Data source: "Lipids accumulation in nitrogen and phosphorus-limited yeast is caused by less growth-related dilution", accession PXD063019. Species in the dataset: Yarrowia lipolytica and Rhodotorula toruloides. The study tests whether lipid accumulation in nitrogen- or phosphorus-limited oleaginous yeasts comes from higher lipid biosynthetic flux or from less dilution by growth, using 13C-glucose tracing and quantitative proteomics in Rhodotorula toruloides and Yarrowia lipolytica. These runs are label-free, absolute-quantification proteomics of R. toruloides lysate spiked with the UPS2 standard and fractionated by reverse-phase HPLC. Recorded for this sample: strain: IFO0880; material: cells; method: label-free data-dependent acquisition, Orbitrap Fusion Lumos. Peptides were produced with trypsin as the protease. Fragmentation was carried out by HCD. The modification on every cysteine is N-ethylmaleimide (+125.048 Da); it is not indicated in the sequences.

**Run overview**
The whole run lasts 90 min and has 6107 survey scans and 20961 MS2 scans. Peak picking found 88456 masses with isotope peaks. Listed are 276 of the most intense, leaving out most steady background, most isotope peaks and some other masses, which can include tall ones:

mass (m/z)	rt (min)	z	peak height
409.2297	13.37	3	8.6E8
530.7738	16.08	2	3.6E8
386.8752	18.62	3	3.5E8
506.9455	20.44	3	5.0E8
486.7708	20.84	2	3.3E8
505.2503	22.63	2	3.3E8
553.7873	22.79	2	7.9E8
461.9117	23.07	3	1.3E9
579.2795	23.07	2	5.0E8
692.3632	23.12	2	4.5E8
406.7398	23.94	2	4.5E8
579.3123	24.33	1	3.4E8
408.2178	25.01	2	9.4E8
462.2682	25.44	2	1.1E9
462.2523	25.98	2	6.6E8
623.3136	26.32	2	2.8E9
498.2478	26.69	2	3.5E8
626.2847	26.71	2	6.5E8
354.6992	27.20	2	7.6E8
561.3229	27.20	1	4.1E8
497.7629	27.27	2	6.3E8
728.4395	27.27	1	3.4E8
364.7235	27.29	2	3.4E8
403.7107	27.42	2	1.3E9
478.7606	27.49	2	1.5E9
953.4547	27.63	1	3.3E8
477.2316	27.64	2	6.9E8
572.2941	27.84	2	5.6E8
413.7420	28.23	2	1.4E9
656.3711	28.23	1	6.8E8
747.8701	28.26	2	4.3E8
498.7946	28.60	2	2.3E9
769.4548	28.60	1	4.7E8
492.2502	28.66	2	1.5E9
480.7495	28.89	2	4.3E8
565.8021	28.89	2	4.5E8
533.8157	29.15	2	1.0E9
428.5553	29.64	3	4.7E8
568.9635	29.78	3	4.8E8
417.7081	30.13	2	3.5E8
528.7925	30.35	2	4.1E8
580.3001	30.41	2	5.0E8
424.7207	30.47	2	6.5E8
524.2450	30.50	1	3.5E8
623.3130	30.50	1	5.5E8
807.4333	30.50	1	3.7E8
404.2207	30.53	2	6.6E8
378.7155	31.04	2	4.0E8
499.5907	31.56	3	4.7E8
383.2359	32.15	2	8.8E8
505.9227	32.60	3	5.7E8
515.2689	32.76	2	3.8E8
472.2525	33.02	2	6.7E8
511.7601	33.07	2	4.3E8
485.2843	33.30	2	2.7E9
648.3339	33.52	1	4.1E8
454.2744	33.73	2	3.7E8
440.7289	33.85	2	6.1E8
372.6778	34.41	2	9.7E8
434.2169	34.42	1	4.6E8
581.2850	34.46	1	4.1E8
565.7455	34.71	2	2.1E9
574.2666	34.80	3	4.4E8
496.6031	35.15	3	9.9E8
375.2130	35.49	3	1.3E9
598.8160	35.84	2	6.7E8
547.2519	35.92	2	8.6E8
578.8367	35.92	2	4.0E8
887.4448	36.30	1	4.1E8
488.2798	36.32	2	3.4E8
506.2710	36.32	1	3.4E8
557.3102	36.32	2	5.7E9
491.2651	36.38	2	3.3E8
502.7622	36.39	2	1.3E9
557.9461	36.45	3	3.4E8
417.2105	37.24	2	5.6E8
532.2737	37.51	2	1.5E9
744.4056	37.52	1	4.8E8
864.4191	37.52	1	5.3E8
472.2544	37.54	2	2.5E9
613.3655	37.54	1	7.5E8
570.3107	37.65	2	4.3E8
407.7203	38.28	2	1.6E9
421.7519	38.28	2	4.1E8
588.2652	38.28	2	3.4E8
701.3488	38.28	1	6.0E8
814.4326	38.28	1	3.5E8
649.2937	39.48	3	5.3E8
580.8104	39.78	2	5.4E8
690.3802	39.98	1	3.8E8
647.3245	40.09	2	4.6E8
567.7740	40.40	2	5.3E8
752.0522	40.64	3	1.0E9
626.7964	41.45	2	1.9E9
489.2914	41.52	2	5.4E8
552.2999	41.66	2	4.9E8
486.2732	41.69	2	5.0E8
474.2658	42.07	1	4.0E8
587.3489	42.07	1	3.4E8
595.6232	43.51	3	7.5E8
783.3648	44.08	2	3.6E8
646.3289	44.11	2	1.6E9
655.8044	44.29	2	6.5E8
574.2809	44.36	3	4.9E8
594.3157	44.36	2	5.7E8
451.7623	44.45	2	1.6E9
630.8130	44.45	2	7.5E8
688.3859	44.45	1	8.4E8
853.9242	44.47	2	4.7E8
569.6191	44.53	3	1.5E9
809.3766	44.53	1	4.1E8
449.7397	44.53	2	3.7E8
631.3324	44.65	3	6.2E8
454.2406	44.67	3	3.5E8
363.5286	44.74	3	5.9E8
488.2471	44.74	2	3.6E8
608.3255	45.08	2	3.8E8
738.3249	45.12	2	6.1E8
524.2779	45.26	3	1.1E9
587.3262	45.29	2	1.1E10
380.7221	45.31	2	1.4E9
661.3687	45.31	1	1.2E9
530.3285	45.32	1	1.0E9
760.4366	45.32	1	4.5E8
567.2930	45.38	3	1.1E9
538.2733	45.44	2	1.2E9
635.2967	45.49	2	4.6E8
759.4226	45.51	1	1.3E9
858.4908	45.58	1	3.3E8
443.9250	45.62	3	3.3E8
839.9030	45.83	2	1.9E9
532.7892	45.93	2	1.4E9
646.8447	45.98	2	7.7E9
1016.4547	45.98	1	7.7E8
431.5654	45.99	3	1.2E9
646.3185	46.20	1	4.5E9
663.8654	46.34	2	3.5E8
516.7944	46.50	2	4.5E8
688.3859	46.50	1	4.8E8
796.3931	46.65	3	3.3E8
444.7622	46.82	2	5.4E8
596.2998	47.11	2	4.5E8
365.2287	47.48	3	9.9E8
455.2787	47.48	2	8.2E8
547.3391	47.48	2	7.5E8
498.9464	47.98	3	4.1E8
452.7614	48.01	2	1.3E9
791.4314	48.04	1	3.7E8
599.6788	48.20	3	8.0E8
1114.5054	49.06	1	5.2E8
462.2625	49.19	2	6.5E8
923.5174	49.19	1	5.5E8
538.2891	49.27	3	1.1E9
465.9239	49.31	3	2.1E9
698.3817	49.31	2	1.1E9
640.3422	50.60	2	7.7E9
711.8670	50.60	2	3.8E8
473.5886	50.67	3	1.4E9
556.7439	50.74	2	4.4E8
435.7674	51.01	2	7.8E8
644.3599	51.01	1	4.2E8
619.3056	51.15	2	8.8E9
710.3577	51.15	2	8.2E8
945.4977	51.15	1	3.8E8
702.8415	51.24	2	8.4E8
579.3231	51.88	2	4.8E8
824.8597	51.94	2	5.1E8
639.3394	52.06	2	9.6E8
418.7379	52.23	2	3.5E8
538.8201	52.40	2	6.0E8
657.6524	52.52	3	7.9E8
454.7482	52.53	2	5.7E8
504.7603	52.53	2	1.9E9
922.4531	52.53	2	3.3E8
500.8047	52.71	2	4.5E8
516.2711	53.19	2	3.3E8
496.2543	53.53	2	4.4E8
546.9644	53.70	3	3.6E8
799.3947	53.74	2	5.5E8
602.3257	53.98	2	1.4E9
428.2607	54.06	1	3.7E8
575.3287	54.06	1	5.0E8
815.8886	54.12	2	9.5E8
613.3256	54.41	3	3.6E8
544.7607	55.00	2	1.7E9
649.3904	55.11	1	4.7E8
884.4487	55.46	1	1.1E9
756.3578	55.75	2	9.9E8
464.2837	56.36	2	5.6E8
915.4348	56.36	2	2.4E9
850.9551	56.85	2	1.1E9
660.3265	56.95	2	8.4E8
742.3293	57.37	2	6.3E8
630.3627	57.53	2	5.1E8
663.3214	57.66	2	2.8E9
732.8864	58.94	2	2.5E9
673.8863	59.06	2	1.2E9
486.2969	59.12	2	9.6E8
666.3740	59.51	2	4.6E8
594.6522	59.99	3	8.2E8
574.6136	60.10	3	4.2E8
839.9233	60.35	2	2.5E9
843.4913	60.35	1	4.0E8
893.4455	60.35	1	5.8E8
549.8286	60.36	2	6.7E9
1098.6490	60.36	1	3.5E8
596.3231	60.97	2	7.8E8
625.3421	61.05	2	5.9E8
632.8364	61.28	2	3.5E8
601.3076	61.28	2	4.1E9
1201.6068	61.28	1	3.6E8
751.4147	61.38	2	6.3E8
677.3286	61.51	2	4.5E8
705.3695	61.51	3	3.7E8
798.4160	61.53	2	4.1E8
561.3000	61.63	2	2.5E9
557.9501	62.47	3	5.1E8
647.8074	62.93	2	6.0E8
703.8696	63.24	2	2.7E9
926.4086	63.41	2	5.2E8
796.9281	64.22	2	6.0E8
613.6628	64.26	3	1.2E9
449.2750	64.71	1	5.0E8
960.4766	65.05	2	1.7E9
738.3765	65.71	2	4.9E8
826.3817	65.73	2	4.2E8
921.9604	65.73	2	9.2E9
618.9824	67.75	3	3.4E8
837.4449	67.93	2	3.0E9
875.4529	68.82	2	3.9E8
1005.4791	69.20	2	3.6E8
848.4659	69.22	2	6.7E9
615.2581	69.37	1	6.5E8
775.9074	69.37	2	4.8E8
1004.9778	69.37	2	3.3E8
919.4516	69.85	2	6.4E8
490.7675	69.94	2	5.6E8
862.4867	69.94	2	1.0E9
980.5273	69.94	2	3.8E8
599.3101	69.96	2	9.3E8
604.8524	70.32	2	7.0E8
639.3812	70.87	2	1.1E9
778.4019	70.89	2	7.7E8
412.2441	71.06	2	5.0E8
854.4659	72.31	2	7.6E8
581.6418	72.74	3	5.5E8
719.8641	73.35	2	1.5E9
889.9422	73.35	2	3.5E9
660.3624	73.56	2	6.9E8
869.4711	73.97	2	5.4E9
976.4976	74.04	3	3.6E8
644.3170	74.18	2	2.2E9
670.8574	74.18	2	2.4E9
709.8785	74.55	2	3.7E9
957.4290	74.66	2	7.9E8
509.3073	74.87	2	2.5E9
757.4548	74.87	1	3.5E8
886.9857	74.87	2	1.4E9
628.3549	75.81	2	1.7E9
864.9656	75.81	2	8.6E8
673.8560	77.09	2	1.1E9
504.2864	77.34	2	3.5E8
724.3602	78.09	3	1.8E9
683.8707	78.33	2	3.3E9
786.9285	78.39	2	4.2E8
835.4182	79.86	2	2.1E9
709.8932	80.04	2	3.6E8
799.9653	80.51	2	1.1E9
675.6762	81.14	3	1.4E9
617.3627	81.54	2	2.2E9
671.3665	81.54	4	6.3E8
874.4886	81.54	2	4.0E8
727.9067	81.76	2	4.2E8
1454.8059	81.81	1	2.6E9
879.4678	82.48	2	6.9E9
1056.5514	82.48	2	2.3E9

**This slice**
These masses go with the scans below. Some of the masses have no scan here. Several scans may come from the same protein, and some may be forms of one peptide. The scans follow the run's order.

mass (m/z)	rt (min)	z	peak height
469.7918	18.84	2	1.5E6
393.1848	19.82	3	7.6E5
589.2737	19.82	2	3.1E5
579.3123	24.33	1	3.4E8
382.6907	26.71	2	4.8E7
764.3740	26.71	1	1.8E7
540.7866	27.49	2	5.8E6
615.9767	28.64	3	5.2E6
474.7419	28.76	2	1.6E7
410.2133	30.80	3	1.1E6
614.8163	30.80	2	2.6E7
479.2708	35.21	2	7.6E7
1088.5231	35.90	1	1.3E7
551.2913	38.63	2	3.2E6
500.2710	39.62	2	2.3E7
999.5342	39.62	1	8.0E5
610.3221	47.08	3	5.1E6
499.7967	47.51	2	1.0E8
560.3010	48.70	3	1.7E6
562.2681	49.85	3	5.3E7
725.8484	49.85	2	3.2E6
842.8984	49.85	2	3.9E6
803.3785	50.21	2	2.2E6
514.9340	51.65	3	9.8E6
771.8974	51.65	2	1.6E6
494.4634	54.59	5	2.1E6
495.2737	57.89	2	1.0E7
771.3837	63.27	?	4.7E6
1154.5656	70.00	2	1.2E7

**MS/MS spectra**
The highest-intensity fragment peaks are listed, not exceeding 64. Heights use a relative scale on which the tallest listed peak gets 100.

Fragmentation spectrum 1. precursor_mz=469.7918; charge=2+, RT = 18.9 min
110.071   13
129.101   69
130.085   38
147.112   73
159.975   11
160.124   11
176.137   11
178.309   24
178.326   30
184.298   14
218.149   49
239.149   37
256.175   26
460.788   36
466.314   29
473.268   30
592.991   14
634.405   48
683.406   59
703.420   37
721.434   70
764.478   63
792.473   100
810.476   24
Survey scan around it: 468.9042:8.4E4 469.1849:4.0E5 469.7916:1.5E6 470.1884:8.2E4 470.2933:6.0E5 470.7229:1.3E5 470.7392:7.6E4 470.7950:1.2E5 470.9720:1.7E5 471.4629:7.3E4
Assignment: VRPLPASAK
Match probability: 0.99
Runners-up: none close
Fragment annotation:
147.112,y1
218.149,y2
473.268,y5
683.406,y7
256.175,b2
466.314,b4
634.405,b6
721.434,b7
792.473,b8
129.101,y1-H2O
130.085,y1-NH3
239.149,b2-NH3
703.420,b7-H2O
764.478,a8
460.788,prec-H2O(2+)

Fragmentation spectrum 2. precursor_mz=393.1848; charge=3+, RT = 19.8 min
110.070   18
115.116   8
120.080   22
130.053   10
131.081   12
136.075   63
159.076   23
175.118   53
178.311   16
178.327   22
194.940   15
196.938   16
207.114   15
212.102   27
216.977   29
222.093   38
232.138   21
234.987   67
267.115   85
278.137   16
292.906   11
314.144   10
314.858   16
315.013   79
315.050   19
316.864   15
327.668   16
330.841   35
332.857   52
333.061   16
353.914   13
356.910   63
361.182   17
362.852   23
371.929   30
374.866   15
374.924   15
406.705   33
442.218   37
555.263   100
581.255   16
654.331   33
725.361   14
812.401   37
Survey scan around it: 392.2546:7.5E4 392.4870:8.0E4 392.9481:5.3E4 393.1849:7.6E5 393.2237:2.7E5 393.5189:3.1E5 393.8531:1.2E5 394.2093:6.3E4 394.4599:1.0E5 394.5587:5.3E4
Assignment: MYASAVGHEGR
Match probability: 0.99
Runners-up: none close
Fragment annotation:
175.118,y1
232.138,y2
361.182,y3
555.263,y5
278.137,y5(2+)
654.331,y6
327.668,y6(2+)
725.361,y7
812.401,y8
406.705,y8(2+)
442.218,y9(2+)
267.115,a2
131.081,int AS-CO
159.076,int AS
110.070,H immonium
136.075,Y immonium

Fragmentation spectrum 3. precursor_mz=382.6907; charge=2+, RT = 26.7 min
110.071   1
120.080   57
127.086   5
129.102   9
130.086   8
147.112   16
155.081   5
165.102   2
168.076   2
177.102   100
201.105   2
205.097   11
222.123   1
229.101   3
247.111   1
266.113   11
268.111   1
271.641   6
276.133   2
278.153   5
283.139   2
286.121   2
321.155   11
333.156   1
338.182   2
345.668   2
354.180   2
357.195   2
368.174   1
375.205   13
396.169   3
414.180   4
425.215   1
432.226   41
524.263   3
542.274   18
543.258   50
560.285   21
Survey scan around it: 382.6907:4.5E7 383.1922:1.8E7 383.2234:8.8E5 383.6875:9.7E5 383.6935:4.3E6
Assignment: GFQGPMK
Match probability: 0.99
Runners-up: none close
Fragment annotation:
147.112,y1
278.153,y2
375.205,y3
432.226,y4
560.285,y5
354.180,y6(2+)
205.097,b2
333.156,b3
129.102,y1-H2O
130.086,y1-NH3
357.195,y3-H2O
543.258,y5-NH3
345.668,y6-NH3(2+)
177.102,a2
127.086,int GP-CO
155.081,int GP
201.105,int PM-CO
229.101,int PM
276.133,int FQ
283.139,int QGP
286.121,int GPM
414.180,int QGPM
120.080,F immonium

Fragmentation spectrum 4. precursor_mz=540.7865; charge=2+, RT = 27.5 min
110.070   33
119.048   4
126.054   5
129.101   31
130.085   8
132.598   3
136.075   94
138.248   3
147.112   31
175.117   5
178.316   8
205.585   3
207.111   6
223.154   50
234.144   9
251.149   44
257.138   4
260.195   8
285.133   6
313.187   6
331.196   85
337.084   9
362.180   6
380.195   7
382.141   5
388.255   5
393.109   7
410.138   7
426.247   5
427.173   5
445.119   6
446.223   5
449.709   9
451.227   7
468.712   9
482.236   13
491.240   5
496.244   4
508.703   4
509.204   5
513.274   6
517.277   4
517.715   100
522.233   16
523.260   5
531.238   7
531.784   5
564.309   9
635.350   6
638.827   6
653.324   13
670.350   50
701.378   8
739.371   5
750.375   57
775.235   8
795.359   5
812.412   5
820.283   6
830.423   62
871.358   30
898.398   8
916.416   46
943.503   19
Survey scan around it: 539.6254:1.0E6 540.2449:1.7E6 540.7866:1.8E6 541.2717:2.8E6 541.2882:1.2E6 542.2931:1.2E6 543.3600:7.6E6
Assignment: HIEALADPSK
Match probability: 0.99
Runners-up: none close
Fragment annotation:
147.112,y1
234.144,y2
331.196,y3
446.223,y4
701.378,y7
830.423,y8
943.503,y9
251.149,b2
380.195,b3
451.227,b4
564.309,b5
635.350,b6
750.375,b7
129.101,y1-H2O
130.085,y1-NH3
313.187,y3-H2O
812.412,y8-H2O
362.180,b3-H2O
223.154,a2
531.784,prec-H2O(2+)
110.070,H immonium

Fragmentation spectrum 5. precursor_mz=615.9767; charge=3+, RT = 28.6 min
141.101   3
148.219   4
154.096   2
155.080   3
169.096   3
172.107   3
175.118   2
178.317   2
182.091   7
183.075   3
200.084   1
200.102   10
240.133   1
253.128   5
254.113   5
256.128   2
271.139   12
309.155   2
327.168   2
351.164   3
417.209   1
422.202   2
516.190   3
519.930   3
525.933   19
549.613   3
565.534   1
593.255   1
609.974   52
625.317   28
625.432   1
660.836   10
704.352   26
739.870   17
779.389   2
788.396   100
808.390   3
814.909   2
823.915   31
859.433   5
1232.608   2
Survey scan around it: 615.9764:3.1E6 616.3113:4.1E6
Assignment: QAAPASAPSTRPSSAGFSR
Match probability: 0.99
Runners-up: none close
Fragment annotation:
175.118,y1
808.390,y8
625.317,y12(2+)
660.836,y13(2+)
704.352,y14(2+)
739.870,y15(2+)
788.396,y16(2+)
525.933,y16(3+)
823.915,y17(2+)
549.613,y17(3+)
859.433,y18(2+)
200.102,b2
271.139,b3
1232.608,y12-NH3
779.389,y16-H2O(2+)
814.909,y17-H2O(2+)
182.091,b2-H2O
183.075,b2-NH3
253.128,b3-H2O
254.113,b3-NH3
351.164,b4-NH3
422.202,b5-NH3
172.107,a2
609.974,prec-H2O(3+)
141.101,int AP-CO
169.096,int AP
240.133,int AAP
256.128,int PAS
327.168,int APAS

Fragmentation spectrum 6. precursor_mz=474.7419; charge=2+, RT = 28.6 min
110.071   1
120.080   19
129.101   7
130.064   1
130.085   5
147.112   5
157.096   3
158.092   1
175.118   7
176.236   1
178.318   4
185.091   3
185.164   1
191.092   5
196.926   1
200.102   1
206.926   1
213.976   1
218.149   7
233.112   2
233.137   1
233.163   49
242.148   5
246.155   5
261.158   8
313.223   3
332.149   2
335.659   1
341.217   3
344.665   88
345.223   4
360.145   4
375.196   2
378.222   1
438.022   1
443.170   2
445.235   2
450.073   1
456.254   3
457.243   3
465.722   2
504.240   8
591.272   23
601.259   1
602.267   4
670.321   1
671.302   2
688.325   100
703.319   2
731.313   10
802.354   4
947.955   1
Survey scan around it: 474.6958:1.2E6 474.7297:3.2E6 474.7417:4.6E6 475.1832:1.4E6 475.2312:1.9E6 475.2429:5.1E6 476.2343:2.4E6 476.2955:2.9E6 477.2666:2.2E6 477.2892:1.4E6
Assignment: FIPSEEAR
Match probability: 0.99
Runners-up: none close
Fragment annotation:
175.118,y1
246.155,y2
375.196,y3
504.240,y4
591.272,y5
688.325,y6
344.665,y6(2+)
261.158,b2
445.235,b4
703.319,b6
158.092,y1-NH3
670.321,y6-H2O
671.302,y6-NH3
335.659,y6-H2O(2+)
233.163,a2
157.096,int PS-CO
185.091,int PS
120.080,F immonium

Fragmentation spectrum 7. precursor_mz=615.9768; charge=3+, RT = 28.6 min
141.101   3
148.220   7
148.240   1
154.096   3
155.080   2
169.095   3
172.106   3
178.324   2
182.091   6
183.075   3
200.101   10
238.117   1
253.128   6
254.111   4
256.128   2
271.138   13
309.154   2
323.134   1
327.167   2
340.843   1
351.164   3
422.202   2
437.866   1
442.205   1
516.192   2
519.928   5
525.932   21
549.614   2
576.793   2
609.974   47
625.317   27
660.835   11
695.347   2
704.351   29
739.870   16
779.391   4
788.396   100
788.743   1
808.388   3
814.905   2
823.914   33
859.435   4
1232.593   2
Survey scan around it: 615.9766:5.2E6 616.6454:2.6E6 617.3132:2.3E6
Same precursor as scan 5 and at about the same time. Shared peaks include scan 5's y13(2+), y14(2+), y15(2+), y16(2+), y16(3+), y17(2+), y17(3+) and y18(2+).
Assignment: QAAPASAPSTRPSSAGFSR
Match probability: 0.99
Runners-up: none close
Fragment annotation:
808.388,y8
576.793,y11(2+)
625.317,y12(2+)
660.835,y13(2+)
704.351,y14(2+)
739.870,y15(2+)
788.396,y16(2+)
525.932,y16(3+)
823.914,y17(2+)
549.614,y17(3+)
859.435,y18(2+)
200.101,b2
271.138,b3
1232.593,y12-NH3
695.347,y14-H2O(2+)
779.391,y16-H2O(2+)
814.905,y17-H2O(2+)
182.091,b2-H2O
183.075,b2-NH3
253.128,b3-H2O
254.111,b3-NH3
351.164,b4-NH3
422.202,b5-NH3
172.106,a2
609.974,prec-H2O(3+)
141.101,int AP-CO
169.095,int AP
238.117,int PAS-H2O
256.128,int PAS
327.167,int APAS

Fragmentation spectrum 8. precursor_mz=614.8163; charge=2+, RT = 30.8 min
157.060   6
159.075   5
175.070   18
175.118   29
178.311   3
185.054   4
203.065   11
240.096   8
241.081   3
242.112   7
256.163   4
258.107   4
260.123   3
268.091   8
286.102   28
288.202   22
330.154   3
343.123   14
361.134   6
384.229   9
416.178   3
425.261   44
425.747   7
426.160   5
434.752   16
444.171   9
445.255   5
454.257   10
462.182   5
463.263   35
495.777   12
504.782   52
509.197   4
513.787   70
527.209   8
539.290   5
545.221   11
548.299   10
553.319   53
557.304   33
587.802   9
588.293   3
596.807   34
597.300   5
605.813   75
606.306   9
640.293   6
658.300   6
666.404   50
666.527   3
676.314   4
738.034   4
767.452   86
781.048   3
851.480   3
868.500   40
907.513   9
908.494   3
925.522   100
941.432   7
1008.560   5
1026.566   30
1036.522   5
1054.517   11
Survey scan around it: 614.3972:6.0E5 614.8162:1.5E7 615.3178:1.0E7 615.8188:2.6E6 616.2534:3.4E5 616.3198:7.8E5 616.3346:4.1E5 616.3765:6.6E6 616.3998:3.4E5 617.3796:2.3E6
Assignment: DSTGTTLQHLR
Match probability: 0.99
Runners-up: none close
Fragment annotation:
175.118,y1
288.202,y2
425.261,y3
553.319,y4
666.404,y5
767.452,y6
384.229,y6(2+)
868.500,y7
434.752,y7(2+)
925.522,y8
463.263,y8(2+)
1026.566,y9
513.787,y9(2+)
557.304,y10(2+)
203.065,b2
361.134,b4
462.182,b5
676.314,b7
941.432,b9
1054.517,b10
851.480,y7-NH3
425.747,y7-H2O(2+)
907.513,y8-H2O
908.494,y8-NH3
454.257,y8-H2O(2+)
1008.560,y9-H2O
504.782,y9-H2O(2+)
548.299,y10-H2O(2+)
185.054,b2-H2O
286.102,b3-H2O
343.123,b4-H2O
444.171,b5-H2O
545.221,b6-H2O
658.300,b7-H2O
175.070,a2
605.813,prec-H2O(2+)
606.306,prec-NH3(2+)
159.075,int TG
242.112,int TGT-H2O
260.123,int TGT

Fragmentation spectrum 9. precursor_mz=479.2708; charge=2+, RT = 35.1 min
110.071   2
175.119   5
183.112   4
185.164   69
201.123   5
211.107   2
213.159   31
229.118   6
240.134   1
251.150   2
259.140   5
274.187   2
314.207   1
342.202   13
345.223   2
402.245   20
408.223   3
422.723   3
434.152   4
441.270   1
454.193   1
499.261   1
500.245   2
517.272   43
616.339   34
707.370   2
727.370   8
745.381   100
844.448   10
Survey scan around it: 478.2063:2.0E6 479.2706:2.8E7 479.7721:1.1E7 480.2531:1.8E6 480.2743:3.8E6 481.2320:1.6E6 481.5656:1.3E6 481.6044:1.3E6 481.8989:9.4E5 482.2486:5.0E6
Assignment: LVEVN(deam)GAVR
Match probability: 0.99
Runners-up: none close
Fragment annotation:
175.119,y1
274.187,y2
345.223,y3
402.245,y4
517.272,y5
259.140,y5(2+)
616.339,y6
745.381,y7
844.448,y8
213.159,b2
342.202,b3
441.270,b4
500.245,y5-NH3
727.370,y7-H2O
185.164,a2
314.207,a3
201.123,int VE-CO
211.107,int VE-H2O
229.118,int VE

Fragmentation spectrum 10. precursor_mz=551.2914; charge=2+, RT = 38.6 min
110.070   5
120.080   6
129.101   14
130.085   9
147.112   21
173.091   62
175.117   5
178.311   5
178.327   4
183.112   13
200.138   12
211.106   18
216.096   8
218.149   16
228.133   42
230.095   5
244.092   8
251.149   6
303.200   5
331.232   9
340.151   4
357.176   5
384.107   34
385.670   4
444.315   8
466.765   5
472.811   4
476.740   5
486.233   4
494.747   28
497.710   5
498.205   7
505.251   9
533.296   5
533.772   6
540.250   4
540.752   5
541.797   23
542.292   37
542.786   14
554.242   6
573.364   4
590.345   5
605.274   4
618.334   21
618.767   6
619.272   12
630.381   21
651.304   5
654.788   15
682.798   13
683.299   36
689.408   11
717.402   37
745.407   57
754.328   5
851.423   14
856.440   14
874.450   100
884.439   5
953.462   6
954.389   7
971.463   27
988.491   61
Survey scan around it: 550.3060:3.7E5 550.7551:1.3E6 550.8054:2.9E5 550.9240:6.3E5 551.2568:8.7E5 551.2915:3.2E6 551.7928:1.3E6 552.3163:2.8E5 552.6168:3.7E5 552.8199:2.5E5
Assignment: INEDGELLAK
Match probability: 0.99
Runners-up: none close
Fragment annotation:
147.112,y1
218.149,y2
331.232,y3
444.315,y4
573.364,y5
630.381,y6
745.407,y7
874.450,y8
988.491,y9
494.747,y9(2+)
228.133,b2
357.176,b3
884.439,b8
129.101,y1-H2O
130.085,y1-NH3
856.440,y8-H2O
971.463,y9-NH3
486.233,y9-NH3(2+)
211.106,b2-NH3
340.151,b3-NH3
754.328,b7-NH3
200.138,a2
542.292,prec-H2O(2+)
542.786,prec-NH3(2+)
216.096,int NE-CO
244.092,int NE

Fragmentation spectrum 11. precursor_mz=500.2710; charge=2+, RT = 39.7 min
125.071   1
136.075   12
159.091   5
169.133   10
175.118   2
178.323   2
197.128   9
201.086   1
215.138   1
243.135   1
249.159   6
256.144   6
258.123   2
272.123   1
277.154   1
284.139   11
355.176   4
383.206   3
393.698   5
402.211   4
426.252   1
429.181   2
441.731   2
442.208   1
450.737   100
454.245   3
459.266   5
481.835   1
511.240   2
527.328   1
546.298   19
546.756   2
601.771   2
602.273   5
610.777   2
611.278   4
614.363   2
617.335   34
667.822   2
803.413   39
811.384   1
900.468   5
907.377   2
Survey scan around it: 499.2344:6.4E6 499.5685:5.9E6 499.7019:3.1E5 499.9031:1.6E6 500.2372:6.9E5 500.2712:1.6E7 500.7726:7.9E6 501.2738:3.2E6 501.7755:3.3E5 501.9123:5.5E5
Assignment: VPWASGGVAR
Match probability: 0.99
Runners-up: none close
Fragment annotation:
175.118,y1
459.266,y5
546.298,y6
617.335,y7
803.413,y8
402.211,y8(2+)
900.468,y9
450.737,y9(2+)
197.128,b2
383.206,b3
454.245,b4
393.698,y8-NH3(2+)
441.731,y9-H2O(2+)
169.133,a2
426.252,a4
256.144,int PW-CO
258.123,int WA
284.139,int PW
355.176,int PWA
442.208,int PWAS
159.091,W immonium

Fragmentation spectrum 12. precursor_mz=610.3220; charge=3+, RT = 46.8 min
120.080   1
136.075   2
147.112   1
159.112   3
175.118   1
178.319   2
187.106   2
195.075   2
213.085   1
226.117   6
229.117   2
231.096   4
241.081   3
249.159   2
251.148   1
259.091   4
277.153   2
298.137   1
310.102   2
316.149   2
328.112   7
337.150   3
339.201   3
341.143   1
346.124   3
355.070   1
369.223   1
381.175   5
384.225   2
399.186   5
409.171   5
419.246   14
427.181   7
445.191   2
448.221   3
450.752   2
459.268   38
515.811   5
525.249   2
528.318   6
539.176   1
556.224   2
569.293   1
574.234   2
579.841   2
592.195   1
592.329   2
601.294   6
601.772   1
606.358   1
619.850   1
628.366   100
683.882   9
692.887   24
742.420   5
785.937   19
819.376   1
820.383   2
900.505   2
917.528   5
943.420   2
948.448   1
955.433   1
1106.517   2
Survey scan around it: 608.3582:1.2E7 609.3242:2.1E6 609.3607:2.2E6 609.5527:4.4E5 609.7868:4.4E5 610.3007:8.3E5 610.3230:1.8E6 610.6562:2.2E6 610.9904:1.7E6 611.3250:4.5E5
Assignment: EESVEPQIPPTPRPPR
Match probability: 0.99
Runners-up: none close
Fragment annotation:
175.118,y1
369.223,y3
917.528,y8
459.268,y8(2+)
515.811,y9(2+)
579.841,y10(2+)
628.366,y11(2+)
692.887,y12(2+)
742.420,y13(2+)
785.937,y14(2+)
259.091,b2
346.124,b3
445.191,b4
574.234,b5
900.505,y8-NH3
450.752,y8-NH3(2+)
619.850,y11-NH3(2+)
683.882,y12-H2O(2+)
241.081,b2-H2O
328.112,b3-H2O
427.181,b4-H2O
556.224,b5-H2O
231.096,a2
159.112,int SV-CO
187.106,int SV
226.117,int PQ
229.117,int VE
298.137,int ESV-H2O
316.149,int ESV
339.201,int PQI

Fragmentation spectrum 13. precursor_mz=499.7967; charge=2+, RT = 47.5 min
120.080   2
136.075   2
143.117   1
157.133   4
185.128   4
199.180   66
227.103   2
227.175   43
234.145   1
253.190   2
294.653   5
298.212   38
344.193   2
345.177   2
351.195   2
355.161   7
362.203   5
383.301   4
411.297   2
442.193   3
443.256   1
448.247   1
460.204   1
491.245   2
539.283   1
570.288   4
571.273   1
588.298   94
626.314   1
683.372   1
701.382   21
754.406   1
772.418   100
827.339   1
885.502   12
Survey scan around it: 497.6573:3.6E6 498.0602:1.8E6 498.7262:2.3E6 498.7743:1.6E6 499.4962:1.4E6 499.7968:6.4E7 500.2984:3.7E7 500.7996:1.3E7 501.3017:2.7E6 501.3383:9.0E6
Assignment: LLALPEQSK
Match probability: 0.99
Runners-up: none close
Fragment annotation:
234.145,y2
362.203,y3
491.245,y4
588.298,y5
294.653,y5(2+)
701.382,y6
351.195,y6(2+)
772.418,y7
885.502,y8
443.256,y8(2+)
227.175,b2
298.212,b3
411.297,b4
344.193,y3-H2O
345.177,y3-NH3
570.288,y5-H2O
571.273,y5-NH3
683.372,y6-H2O
754.406,y7-H2O
199.180,a2
383.301,a4
157.133,int LA-CO
185.128,int LA
227.103,int PE
355.161,int PEQ
442.193,int PEQS

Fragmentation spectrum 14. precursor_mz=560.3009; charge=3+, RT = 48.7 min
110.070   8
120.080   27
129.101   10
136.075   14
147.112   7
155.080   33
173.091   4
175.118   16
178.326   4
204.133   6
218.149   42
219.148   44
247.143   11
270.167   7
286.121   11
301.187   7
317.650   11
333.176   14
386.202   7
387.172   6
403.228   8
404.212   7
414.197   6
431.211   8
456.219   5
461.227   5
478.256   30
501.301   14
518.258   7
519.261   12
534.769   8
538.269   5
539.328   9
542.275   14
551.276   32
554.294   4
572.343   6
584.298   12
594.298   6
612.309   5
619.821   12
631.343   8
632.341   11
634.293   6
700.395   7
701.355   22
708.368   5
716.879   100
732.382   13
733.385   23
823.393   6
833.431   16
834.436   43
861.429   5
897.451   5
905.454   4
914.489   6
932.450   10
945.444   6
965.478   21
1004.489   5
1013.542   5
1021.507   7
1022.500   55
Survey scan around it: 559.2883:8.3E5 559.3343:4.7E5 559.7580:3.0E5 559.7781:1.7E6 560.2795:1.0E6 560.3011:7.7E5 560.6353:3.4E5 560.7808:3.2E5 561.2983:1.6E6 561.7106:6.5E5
Assignment: FVPGQHVDVQAPSIGK
Match probability: 0.90
Runners-up: none close
Fragment annotation:
147.112,y1
204.133,y2
501.301,y5
572.343,y6
700.395,y7
914.489,y9
716.879,y14(2+)
478.256,y14(3+)
247.143,b2
129.101,y1-H2O
708.368,y14-NH3(2+)
219.148,a2
414.197,int DVQA
634.293,int PGQHVD
110.070,H immonium
120.080,F immonium

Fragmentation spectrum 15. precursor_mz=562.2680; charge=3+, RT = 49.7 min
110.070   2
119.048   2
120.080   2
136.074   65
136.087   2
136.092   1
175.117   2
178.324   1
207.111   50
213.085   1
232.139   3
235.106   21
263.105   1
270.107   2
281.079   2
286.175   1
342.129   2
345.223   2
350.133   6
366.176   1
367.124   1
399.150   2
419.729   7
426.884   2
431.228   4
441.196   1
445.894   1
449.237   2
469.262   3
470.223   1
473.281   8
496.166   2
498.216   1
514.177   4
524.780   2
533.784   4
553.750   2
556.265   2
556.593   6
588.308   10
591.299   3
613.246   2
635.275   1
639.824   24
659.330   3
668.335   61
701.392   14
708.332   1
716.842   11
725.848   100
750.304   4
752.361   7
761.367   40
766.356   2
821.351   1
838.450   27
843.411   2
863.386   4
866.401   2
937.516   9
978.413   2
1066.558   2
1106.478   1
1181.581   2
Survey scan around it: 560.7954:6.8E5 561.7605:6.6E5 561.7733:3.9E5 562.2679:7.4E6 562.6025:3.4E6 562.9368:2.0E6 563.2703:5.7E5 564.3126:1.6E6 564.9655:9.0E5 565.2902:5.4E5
Assignment: YADGPDEVHLDQLGR
Match probability: 0.99
Runners-up: none close
Fragment annotation:
175.117,y1
232.139,y2
345.223,y3
473.281,y4
588.308,y5
701.392,y6
838.450,y7
419.729,y7(2+)
937.516,y8
469.262,y8(2+)
1066.558,y9
533.784,y9(2+)
1181.581,y10
591.299,y10(2+)
639.824,y11(2+)
668.335,y12(2+)
445.894,y12(3+)
725.848,y13(2+)
761.367,y14(2+)
235.106,b2
350.133,b3
524.780,y9-H2O(2+)
659.330,y12-H2O(2+)
716.842,y13-H2O(2+)
752.361,y14-H2O(2+)
207.111,a2
556.265,prec-H2O(3+)
556.593,prec-NH3(3+)
213.085,int PD
270.107,int DGP
342.129,int PDE
366.176,int EVH
399.150,int GPDE
441.196,int PDEV
110.070,H immonium
136.074,Y immonium

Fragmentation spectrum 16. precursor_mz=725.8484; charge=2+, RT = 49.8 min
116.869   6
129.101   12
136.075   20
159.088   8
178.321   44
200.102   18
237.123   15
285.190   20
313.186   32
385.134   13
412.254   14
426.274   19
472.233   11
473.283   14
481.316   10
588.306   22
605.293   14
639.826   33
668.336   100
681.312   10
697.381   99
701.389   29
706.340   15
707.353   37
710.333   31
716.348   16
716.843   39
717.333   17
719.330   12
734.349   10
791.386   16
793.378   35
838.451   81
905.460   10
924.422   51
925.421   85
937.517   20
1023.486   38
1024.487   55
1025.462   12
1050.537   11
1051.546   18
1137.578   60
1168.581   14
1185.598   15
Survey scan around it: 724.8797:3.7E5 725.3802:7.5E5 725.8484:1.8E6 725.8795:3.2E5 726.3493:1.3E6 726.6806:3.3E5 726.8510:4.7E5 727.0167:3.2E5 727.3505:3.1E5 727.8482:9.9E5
Compared with scan 15, the neutral mass is about 234.10 Da lighter. The two peak together, so the shorter may have broken off the longer in the ion source. The peaks in common include that scan's y4, y5, y6, y7, y8, y11(2+) and y12(2+).
Assignment: DGPDEVHLDQLGR
Match probability: 0.99
Runners-up: none close
Fragment annotation:
473.283,y4
588.306,y5
701.389,y6
838.451,y7
937.517,y8
639.826,y11(2+)
668.336,y12(2+)
385.134,b4
716.843,prec-H2O(2+)
717.333,prec-NH3(2+)

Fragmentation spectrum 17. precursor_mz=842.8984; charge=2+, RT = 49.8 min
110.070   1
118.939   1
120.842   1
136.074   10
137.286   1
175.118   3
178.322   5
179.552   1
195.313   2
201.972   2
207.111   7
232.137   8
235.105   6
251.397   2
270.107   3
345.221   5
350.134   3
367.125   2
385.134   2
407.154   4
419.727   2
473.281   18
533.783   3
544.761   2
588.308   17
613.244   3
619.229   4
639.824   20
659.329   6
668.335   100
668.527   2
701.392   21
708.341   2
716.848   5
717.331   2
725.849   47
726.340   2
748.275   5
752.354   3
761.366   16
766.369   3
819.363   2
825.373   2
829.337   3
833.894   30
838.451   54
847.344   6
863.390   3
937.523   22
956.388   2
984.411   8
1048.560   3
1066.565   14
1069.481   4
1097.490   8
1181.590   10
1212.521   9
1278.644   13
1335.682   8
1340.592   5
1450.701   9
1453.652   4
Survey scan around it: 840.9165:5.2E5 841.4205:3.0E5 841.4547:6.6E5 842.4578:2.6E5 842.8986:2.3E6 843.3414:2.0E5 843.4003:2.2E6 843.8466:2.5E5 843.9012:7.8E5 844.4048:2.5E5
Same neutral mass as scan 15, at another charge and at about the same time. The peaks in common include that scan's y8, y9, y9(2+), y10, y11(2+), y12(2+), y13(2+) and y14(2+).
Assignment: YADGPDEVHLDQLGR
Match probability: 0.99
Runners-up: none close
Fragment annotation:
175.118,y1
232.137,y2
345.221,y3
473.281,y4
588.308,y5
701.392,y6
838.451,y7
419.727,y7(2+)
937.523,y8
1066.565,y9
533.783,y9(2+)
1181.590,y10
1278.644,y11
639.824,y11(2+)
1335.682,y12
668.335,y12(2+)
1450.701,y13
725.849,y13(2+)
761.366,y14(2+)
235.105,b2
350.134,b3
407.154,b4
619.229,b6
748.275,b7
847.344,b8
984.411,b9
1097.490,b10
1212.521,b11
1340.592,b12
1453.652,b13
1048.560,y9-H2O
659.329,y12-H2O(2+)
716.848,y13-H2O(2+)
717.331,y13-NH3(2+)
752.354,y14-H2O(2+)
829.337,b8-H2O
207.111,a2
833.894,prec-H2O(2+)
270.107,int DGP
385.134,int DGPD
110.070,H immonium
136.074,Y immonium

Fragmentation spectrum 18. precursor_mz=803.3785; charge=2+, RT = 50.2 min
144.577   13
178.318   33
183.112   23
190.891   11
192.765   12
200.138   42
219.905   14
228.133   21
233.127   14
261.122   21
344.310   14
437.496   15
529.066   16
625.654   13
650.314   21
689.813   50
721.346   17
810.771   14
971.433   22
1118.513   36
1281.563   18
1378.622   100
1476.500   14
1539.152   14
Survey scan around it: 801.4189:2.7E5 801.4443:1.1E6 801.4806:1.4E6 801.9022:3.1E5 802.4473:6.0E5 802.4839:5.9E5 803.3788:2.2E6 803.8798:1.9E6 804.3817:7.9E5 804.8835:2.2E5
Assignment: QVPYFSYAGSSNASK
Match probability: 0.90
Runners-up: none close
Fragment annotation:
650.314,y7
721.346,y8
971.433,y10
1118.513,y11
1281.563,y12
1378.622,y13
689.813,y13(2+)
228.133,b2
200.138,a2
233.127,int PY-CO
261.122,int PY

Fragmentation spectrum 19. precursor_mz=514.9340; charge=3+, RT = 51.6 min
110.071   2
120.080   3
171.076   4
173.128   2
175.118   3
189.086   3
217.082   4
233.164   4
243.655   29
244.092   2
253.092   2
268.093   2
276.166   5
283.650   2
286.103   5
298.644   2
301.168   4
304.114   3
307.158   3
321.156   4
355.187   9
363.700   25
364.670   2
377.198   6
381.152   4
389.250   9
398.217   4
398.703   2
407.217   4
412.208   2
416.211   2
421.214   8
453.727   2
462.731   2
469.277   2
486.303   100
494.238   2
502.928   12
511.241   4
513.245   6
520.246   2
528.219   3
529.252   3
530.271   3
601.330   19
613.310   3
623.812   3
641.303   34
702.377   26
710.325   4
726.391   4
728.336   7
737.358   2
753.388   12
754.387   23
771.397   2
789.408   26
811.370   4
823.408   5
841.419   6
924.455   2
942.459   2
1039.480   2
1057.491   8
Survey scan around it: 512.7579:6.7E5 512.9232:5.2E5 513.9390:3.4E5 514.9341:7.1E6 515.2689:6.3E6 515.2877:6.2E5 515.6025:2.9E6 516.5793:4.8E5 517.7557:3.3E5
Assignment: LFHDQISTDPLTR
Match probability: 0.99
Runners-up: none close
Fragment annotation:
175.118,y1
276.166,y2
389.250,y3
486.303,y4
243.655,y4(2+)
601.330,y5
301.168,y5(2+)
702.377,y6
789.408,y7
398.217,b3
513.245,b4
641.303,b5
321.156,b5(2+)
754.387,b6
841.419,b7
421.214,b7(2+)
942.459,b8
1057.491,b9
529.252,b9(2+)
469.277,y4-NH3
771.397,y7-H2O
737.358,b6-NH3
823.408,b7-H2O
412.208,b7-H2O(2+)
924.455,b8-H2O
462.731,b8-H2O(2+)
1039.480,b9-H2O
520.246,b9-H2O(2+)
233.164,a2
613.310,a5
726.391,a6
171.076,int ST-H2O
189.086,int ST
217.082,int TD
244.092,int DQ
253.092,int HD
286.103,int STD-H2O
304.114,int STD
381.152,int HDQ
494.238,int HDQI
528.219,int FHDQ
110.071,H immonium
120.080,F immonium

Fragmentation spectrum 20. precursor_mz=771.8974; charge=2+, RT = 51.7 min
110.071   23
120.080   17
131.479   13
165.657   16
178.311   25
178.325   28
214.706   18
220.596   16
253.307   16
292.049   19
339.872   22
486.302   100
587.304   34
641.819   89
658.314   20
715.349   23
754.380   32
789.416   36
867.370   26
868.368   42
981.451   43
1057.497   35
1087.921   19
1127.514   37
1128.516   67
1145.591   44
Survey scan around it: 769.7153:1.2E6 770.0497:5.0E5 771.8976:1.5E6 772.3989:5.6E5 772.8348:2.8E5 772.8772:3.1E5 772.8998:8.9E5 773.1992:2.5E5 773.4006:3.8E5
Same neutral mass as scan 19, at another charge and at about the same time. Recurring here: scan 19's b6, b9, y4 and y7.
Assignment: LFHDQISTDPLTR
Match probability: 0.90
Runners-up: none close
Fragment annotation:
486.302,y4
789.416,y7
1145.591,y10
641.819,y11(2+)
715.349,y12(2+)
754.380,b6
1057.497,b9
110.071,H immonium
120.080,F immonium

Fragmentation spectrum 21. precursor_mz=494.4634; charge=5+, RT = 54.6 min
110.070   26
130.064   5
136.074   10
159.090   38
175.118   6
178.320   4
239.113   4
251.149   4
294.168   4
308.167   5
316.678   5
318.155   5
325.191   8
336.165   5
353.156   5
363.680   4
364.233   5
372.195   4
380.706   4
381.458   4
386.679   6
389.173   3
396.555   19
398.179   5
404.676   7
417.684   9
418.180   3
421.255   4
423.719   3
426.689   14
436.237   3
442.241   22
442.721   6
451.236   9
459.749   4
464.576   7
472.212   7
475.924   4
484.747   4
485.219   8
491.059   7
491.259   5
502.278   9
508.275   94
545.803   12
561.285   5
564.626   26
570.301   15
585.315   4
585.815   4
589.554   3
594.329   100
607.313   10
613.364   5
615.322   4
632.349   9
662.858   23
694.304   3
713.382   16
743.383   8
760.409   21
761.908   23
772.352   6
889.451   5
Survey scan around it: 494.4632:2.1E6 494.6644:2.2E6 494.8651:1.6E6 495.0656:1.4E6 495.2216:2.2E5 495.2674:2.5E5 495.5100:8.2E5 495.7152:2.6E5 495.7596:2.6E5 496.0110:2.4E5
Assignment: LLHGPNQWPTHPSSFRPVLER
Match probability: 0.99
Runners-up: none close
Fragment annotation:
175.118,y1
613.364,y5
545.803,y9(2+)
594.329,y10(2+)
396.555,y10(3+)
662.858,y11(2+)
442.241,y11(3+)
713.382,y12(2+)
475.924,y12(3+)
761.908,y13(2+)
508.275,y13(3+)
570.301,y14(3+)
364.233,b3
421.255,b4
632.349,b6
316.678,b6(2+)
760.409,b7
380.706,b7(2+)
585.815,y10-NH3(2+)
615.322,b6-NH3
308.167,b6-NH3(2+)
743.383,b7-NH3
372.195,b7-NH3(2+)
491.059,prec-NH3(5+)
239.113,int TH
251.149,int LH
318.155,int PTH-H2O
336.165,int PTH
110.070,H immonium
159.090,W immonium
491.259,prec-NH3(5+) iso1

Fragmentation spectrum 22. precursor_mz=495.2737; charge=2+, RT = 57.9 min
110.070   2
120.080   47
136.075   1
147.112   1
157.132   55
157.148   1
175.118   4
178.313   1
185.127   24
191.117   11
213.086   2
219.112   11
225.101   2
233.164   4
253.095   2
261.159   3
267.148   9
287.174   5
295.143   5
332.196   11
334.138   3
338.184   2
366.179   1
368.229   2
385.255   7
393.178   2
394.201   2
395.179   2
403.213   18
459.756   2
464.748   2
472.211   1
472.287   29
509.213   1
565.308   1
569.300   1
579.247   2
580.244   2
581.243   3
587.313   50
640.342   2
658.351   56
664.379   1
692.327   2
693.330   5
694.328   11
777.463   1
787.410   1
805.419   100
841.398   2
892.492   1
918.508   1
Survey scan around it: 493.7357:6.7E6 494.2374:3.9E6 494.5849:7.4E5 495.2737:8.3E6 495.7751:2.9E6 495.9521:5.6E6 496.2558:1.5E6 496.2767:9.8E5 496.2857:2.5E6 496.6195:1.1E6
Assignment: ALFADSPLR
Match probability: 0.99
Runners-up: none close
Fragment annotation:
175.118,y1
385.255,y3
472.287,y4
587.313,y5
658.351,y6
805.419,y7
403.213,y7(2+)
918.508,y8
459.756,y8(2+)
185.127,b2
332.196,b3
368.229,y3-NH3
569.300,y5-H2O
640.342,y6-H2O
787.410,y7-H2O
157.132,a2
191.117,int FA-CO
219.112,int FA
233.164,int LF-CO
261.159,int LF
334.138,int FAD
120.080,F immonium

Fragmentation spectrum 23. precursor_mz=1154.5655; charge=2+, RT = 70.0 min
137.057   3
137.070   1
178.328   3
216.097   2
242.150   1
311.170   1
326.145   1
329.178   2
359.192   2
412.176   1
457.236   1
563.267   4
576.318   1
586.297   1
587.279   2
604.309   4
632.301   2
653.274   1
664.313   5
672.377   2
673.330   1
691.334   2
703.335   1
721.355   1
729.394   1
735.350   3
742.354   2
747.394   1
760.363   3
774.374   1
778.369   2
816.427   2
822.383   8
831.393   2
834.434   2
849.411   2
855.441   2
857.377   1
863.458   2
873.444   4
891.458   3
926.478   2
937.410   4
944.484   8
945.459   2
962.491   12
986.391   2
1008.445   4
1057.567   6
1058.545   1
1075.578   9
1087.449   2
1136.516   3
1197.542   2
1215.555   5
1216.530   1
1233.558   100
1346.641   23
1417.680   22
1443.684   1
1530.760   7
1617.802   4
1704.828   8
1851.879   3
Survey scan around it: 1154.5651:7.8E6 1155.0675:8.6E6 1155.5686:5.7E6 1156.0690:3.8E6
Assignment: AGISQFSSLALPQADSATGEETK
Match probability: 0.99
Runners-up: none close
Fragment annotation:
563.267,y5
664.313,y6
735.350,y7
822.383,y8
937.410,y9
1008.445,y10
1136.516,y11
1233.558,y12
1346.641,y13
1417.680,y14
1530.760,y15
1617.802,y16
1704.828,y17
1851.879,y18
242.150,b3
329.178,b4
457.236,b5
604.309,b6
691.334,b7
778.369,b8
891.458,b9
962.491,b10
1075.578,b11
359.192,y3-H2O
1215.555,y12-H2O
1216.530,y12-NH3
311.170,b4-H2O
586.297,b6-H2O
587.279,b6-NH3
673.330,b7-H2O
760.363,b8-H2O
873.444,b9-H2O
944.484,b10-H2O
945.459,b10-NH3
1057.567,b11-H2O
1058.545,b11-NH3
863.458,a9
216.097,int SQ

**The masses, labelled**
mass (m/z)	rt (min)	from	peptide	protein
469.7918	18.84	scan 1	VRPLPASAK	RNA pol II accessory factor, Cdc73 family-domain containing protein (A0A0K3CRG5)
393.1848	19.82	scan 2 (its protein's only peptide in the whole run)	MYASAVGHEGR	Acyl-CoA N-acyltransferase (A0A0K3CA32) (rests on one peptide)
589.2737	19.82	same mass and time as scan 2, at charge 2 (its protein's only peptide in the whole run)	MYASAVGHEGR	Acyl-CoA N-acyltransferase (A0A0K3CA32) (rests on one peptide)
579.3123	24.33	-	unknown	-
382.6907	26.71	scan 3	GFQGPMK	Large ribosomal subunit protein uL3m (A0A0K3CGX9)
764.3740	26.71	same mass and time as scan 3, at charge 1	GFQGPMK	Large ribosomal subunit protein uL3m (A0A0K3CGX9)
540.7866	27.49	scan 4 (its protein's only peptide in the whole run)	HIEALADPSK	Ribulose-phosphate 3-epimerase (A0A0K3CK46) (rests on one peptide)
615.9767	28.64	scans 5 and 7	QAAPASAPSTRPSSAGFSR	BY PROTMAP: gi|342320357|gb|EGU12298.1| Proteophosphoglycan 5 [Rhodotorula glutinis ATCC 204091] (A0A0K3CPJ8)
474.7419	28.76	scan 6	FIPSEEAR	RNA pol II accessory factor, Cdc73 family-domain containing protein (A0A0K3CRG5)
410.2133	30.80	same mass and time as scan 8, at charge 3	DSTGTTLQHLR	BY PROTMAP: gi|342320357|gb|EGU12298.1| Proteophosphoglycan 5 [Rhodotorula glutinis ATCC 204091] (A0A0K3CPJ8)
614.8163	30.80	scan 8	DSTGTTLQHLR	BY PROTMAP: gi|342320357|gb|EGU12298.1| Proteophosphoglycan 5 [Rhodotorula glutinis ATCC 204091] (A0A0K3CPJ8)
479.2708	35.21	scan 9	LVEVN(deam)GAVR	assimilatory sulfite reductase (NADPH) (A0A2T0A0H7)
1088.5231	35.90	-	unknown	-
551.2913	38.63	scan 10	INEDGELLAK	assimilatory sulfite reductase (NADPH) (A0A2T0A0H7)
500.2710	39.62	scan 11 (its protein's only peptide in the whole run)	VPWASGGVAR	FGENESH: predicted gene_2.654 protein (A0A0K3C7E4) (rests on one peptide)
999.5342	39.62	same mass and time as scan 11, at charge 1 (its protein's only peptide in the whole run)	VPWASGGVAR	FGENESH: predicted gene_2.654 protein (A0A0K3C7E4) (rests on one peptide)
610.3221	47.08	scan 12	EESVEPQIPPTPRPPR	BY PROTMAP: gi|342320357|gb|EGU12298.1| Proteophosphoglycan 5 [Rhodotorula glutinis ATCC 204091] (A0A0K3CPJ8)
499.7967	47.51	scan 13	LLALPEQSK	assimilatory sulfite reductase (NADPH) (A0A2T0A0H7)
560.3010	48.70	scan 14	FVPGQHVDVQAPSIGK	Large ribosomal subunit protein uL3m (A0A0K3CGX9)
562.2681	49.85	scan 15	YADGPDEVHLDQLGR	Acyl-CoA dehydrogenase/oxidase, N-terminal and middle domain-containing protein (A0A0K3CKX0)
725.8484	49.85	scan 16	DGPDEVHLDQLGR	Acyl-CoA dehydrogenase/oxidase, N-terminal and middle domain-containing protein (A0A0K3CKX0)
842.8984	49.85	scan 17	YADGPDEVHLDQLGR	Acyl-CoA dehydrogenase/oxidase, N-terminal and middle domain-containing protein (A0A0K3CKX0)
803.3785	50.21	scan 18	QVPYFSYAGSSNASK	assimilatory sulfite reductase (NADPH) (A0A2T0A0H7)
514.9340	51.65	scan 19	LFHDQISTDPLTR	Acyl-CoA dehydrogenase/oxidase, N-terminal and middle domain-containing protein (A0A0K3CKX0)
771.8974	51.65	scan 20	LFHDQISTDPLTR	Acyl-CoA dehydrogenase/oxidase, N-terminal and middle domain-containing protein (A0A0K3CKX0)
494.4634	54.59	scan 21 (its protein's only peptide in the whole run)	LLHGPNQWPTHPSSFRPVLER	RHTO0S03e03488g1_1 (A0A061ALS6) (rests on one peptide)
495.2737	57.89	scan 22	ALFADSPLR	BY PROTMAP: gi|342320357|gb|EGU12298.1| Proteophosphoglycan 5 [Rhodotorula glutinis ATCC 204091] (A0A0K3CPJ8)
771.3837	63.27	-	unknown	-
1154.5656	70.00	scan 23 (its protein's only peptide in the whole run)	AGISQFSSLALPQADSATGEETK	Proteophosphoglycan 5 (A0A2T0A1G0) (rests on one peptide)

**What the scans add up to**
- Scans 1 and 6: 2 peptides of RNA pol II accessory factor, Cdc73 family-domain containing protein (FGENESH: predicted gene_15.227, A0A0K3CRG5). These scans cover residues 126-134 and 290-297 of its 452 residues.
- Scans 3 and 14: 2 peptides of Large ribosomal subunit protein uL3m (FGENESH: predicted gene_7.26, A0A0K3CGX9). These scans cover residues 162-184 of its 326 residues.
- Scans 5, 7, 8, 12 and 22: 4 peptides of BY PROTMAP: gi|342320357|gb|EGU12298.1| Proteophosphoglycan 5 [Rhodotorula glutinis ATCC 204091] (FGENESH: predicted gene_18.66, A0A0K3CPJ8). These scans cover residues 750-765, 1115-1133, 2765-2773 and 2879-2889 of its 3016 residues.
- Scans 9, 10, 13 and 18: 4 peptides of assimilatory sulfite reductase (NADPH) (AAT19DRAFT_10374, A0A2T0A0H7). These scans cover residues 144-152, 263-277, 595-603 and 1015-1024 of its 1427 residues.
- Scans 15, 16, 17, 19 and 20: 3 peptides of Acyl-CoA dehydrogenase/oxidase, N-terminal and middle domain-containing protein (FGENESH: predicted gene_12.305, A0A0K3CKX0). These scans cover residues 48-60 and 410-424 of its 457 residues.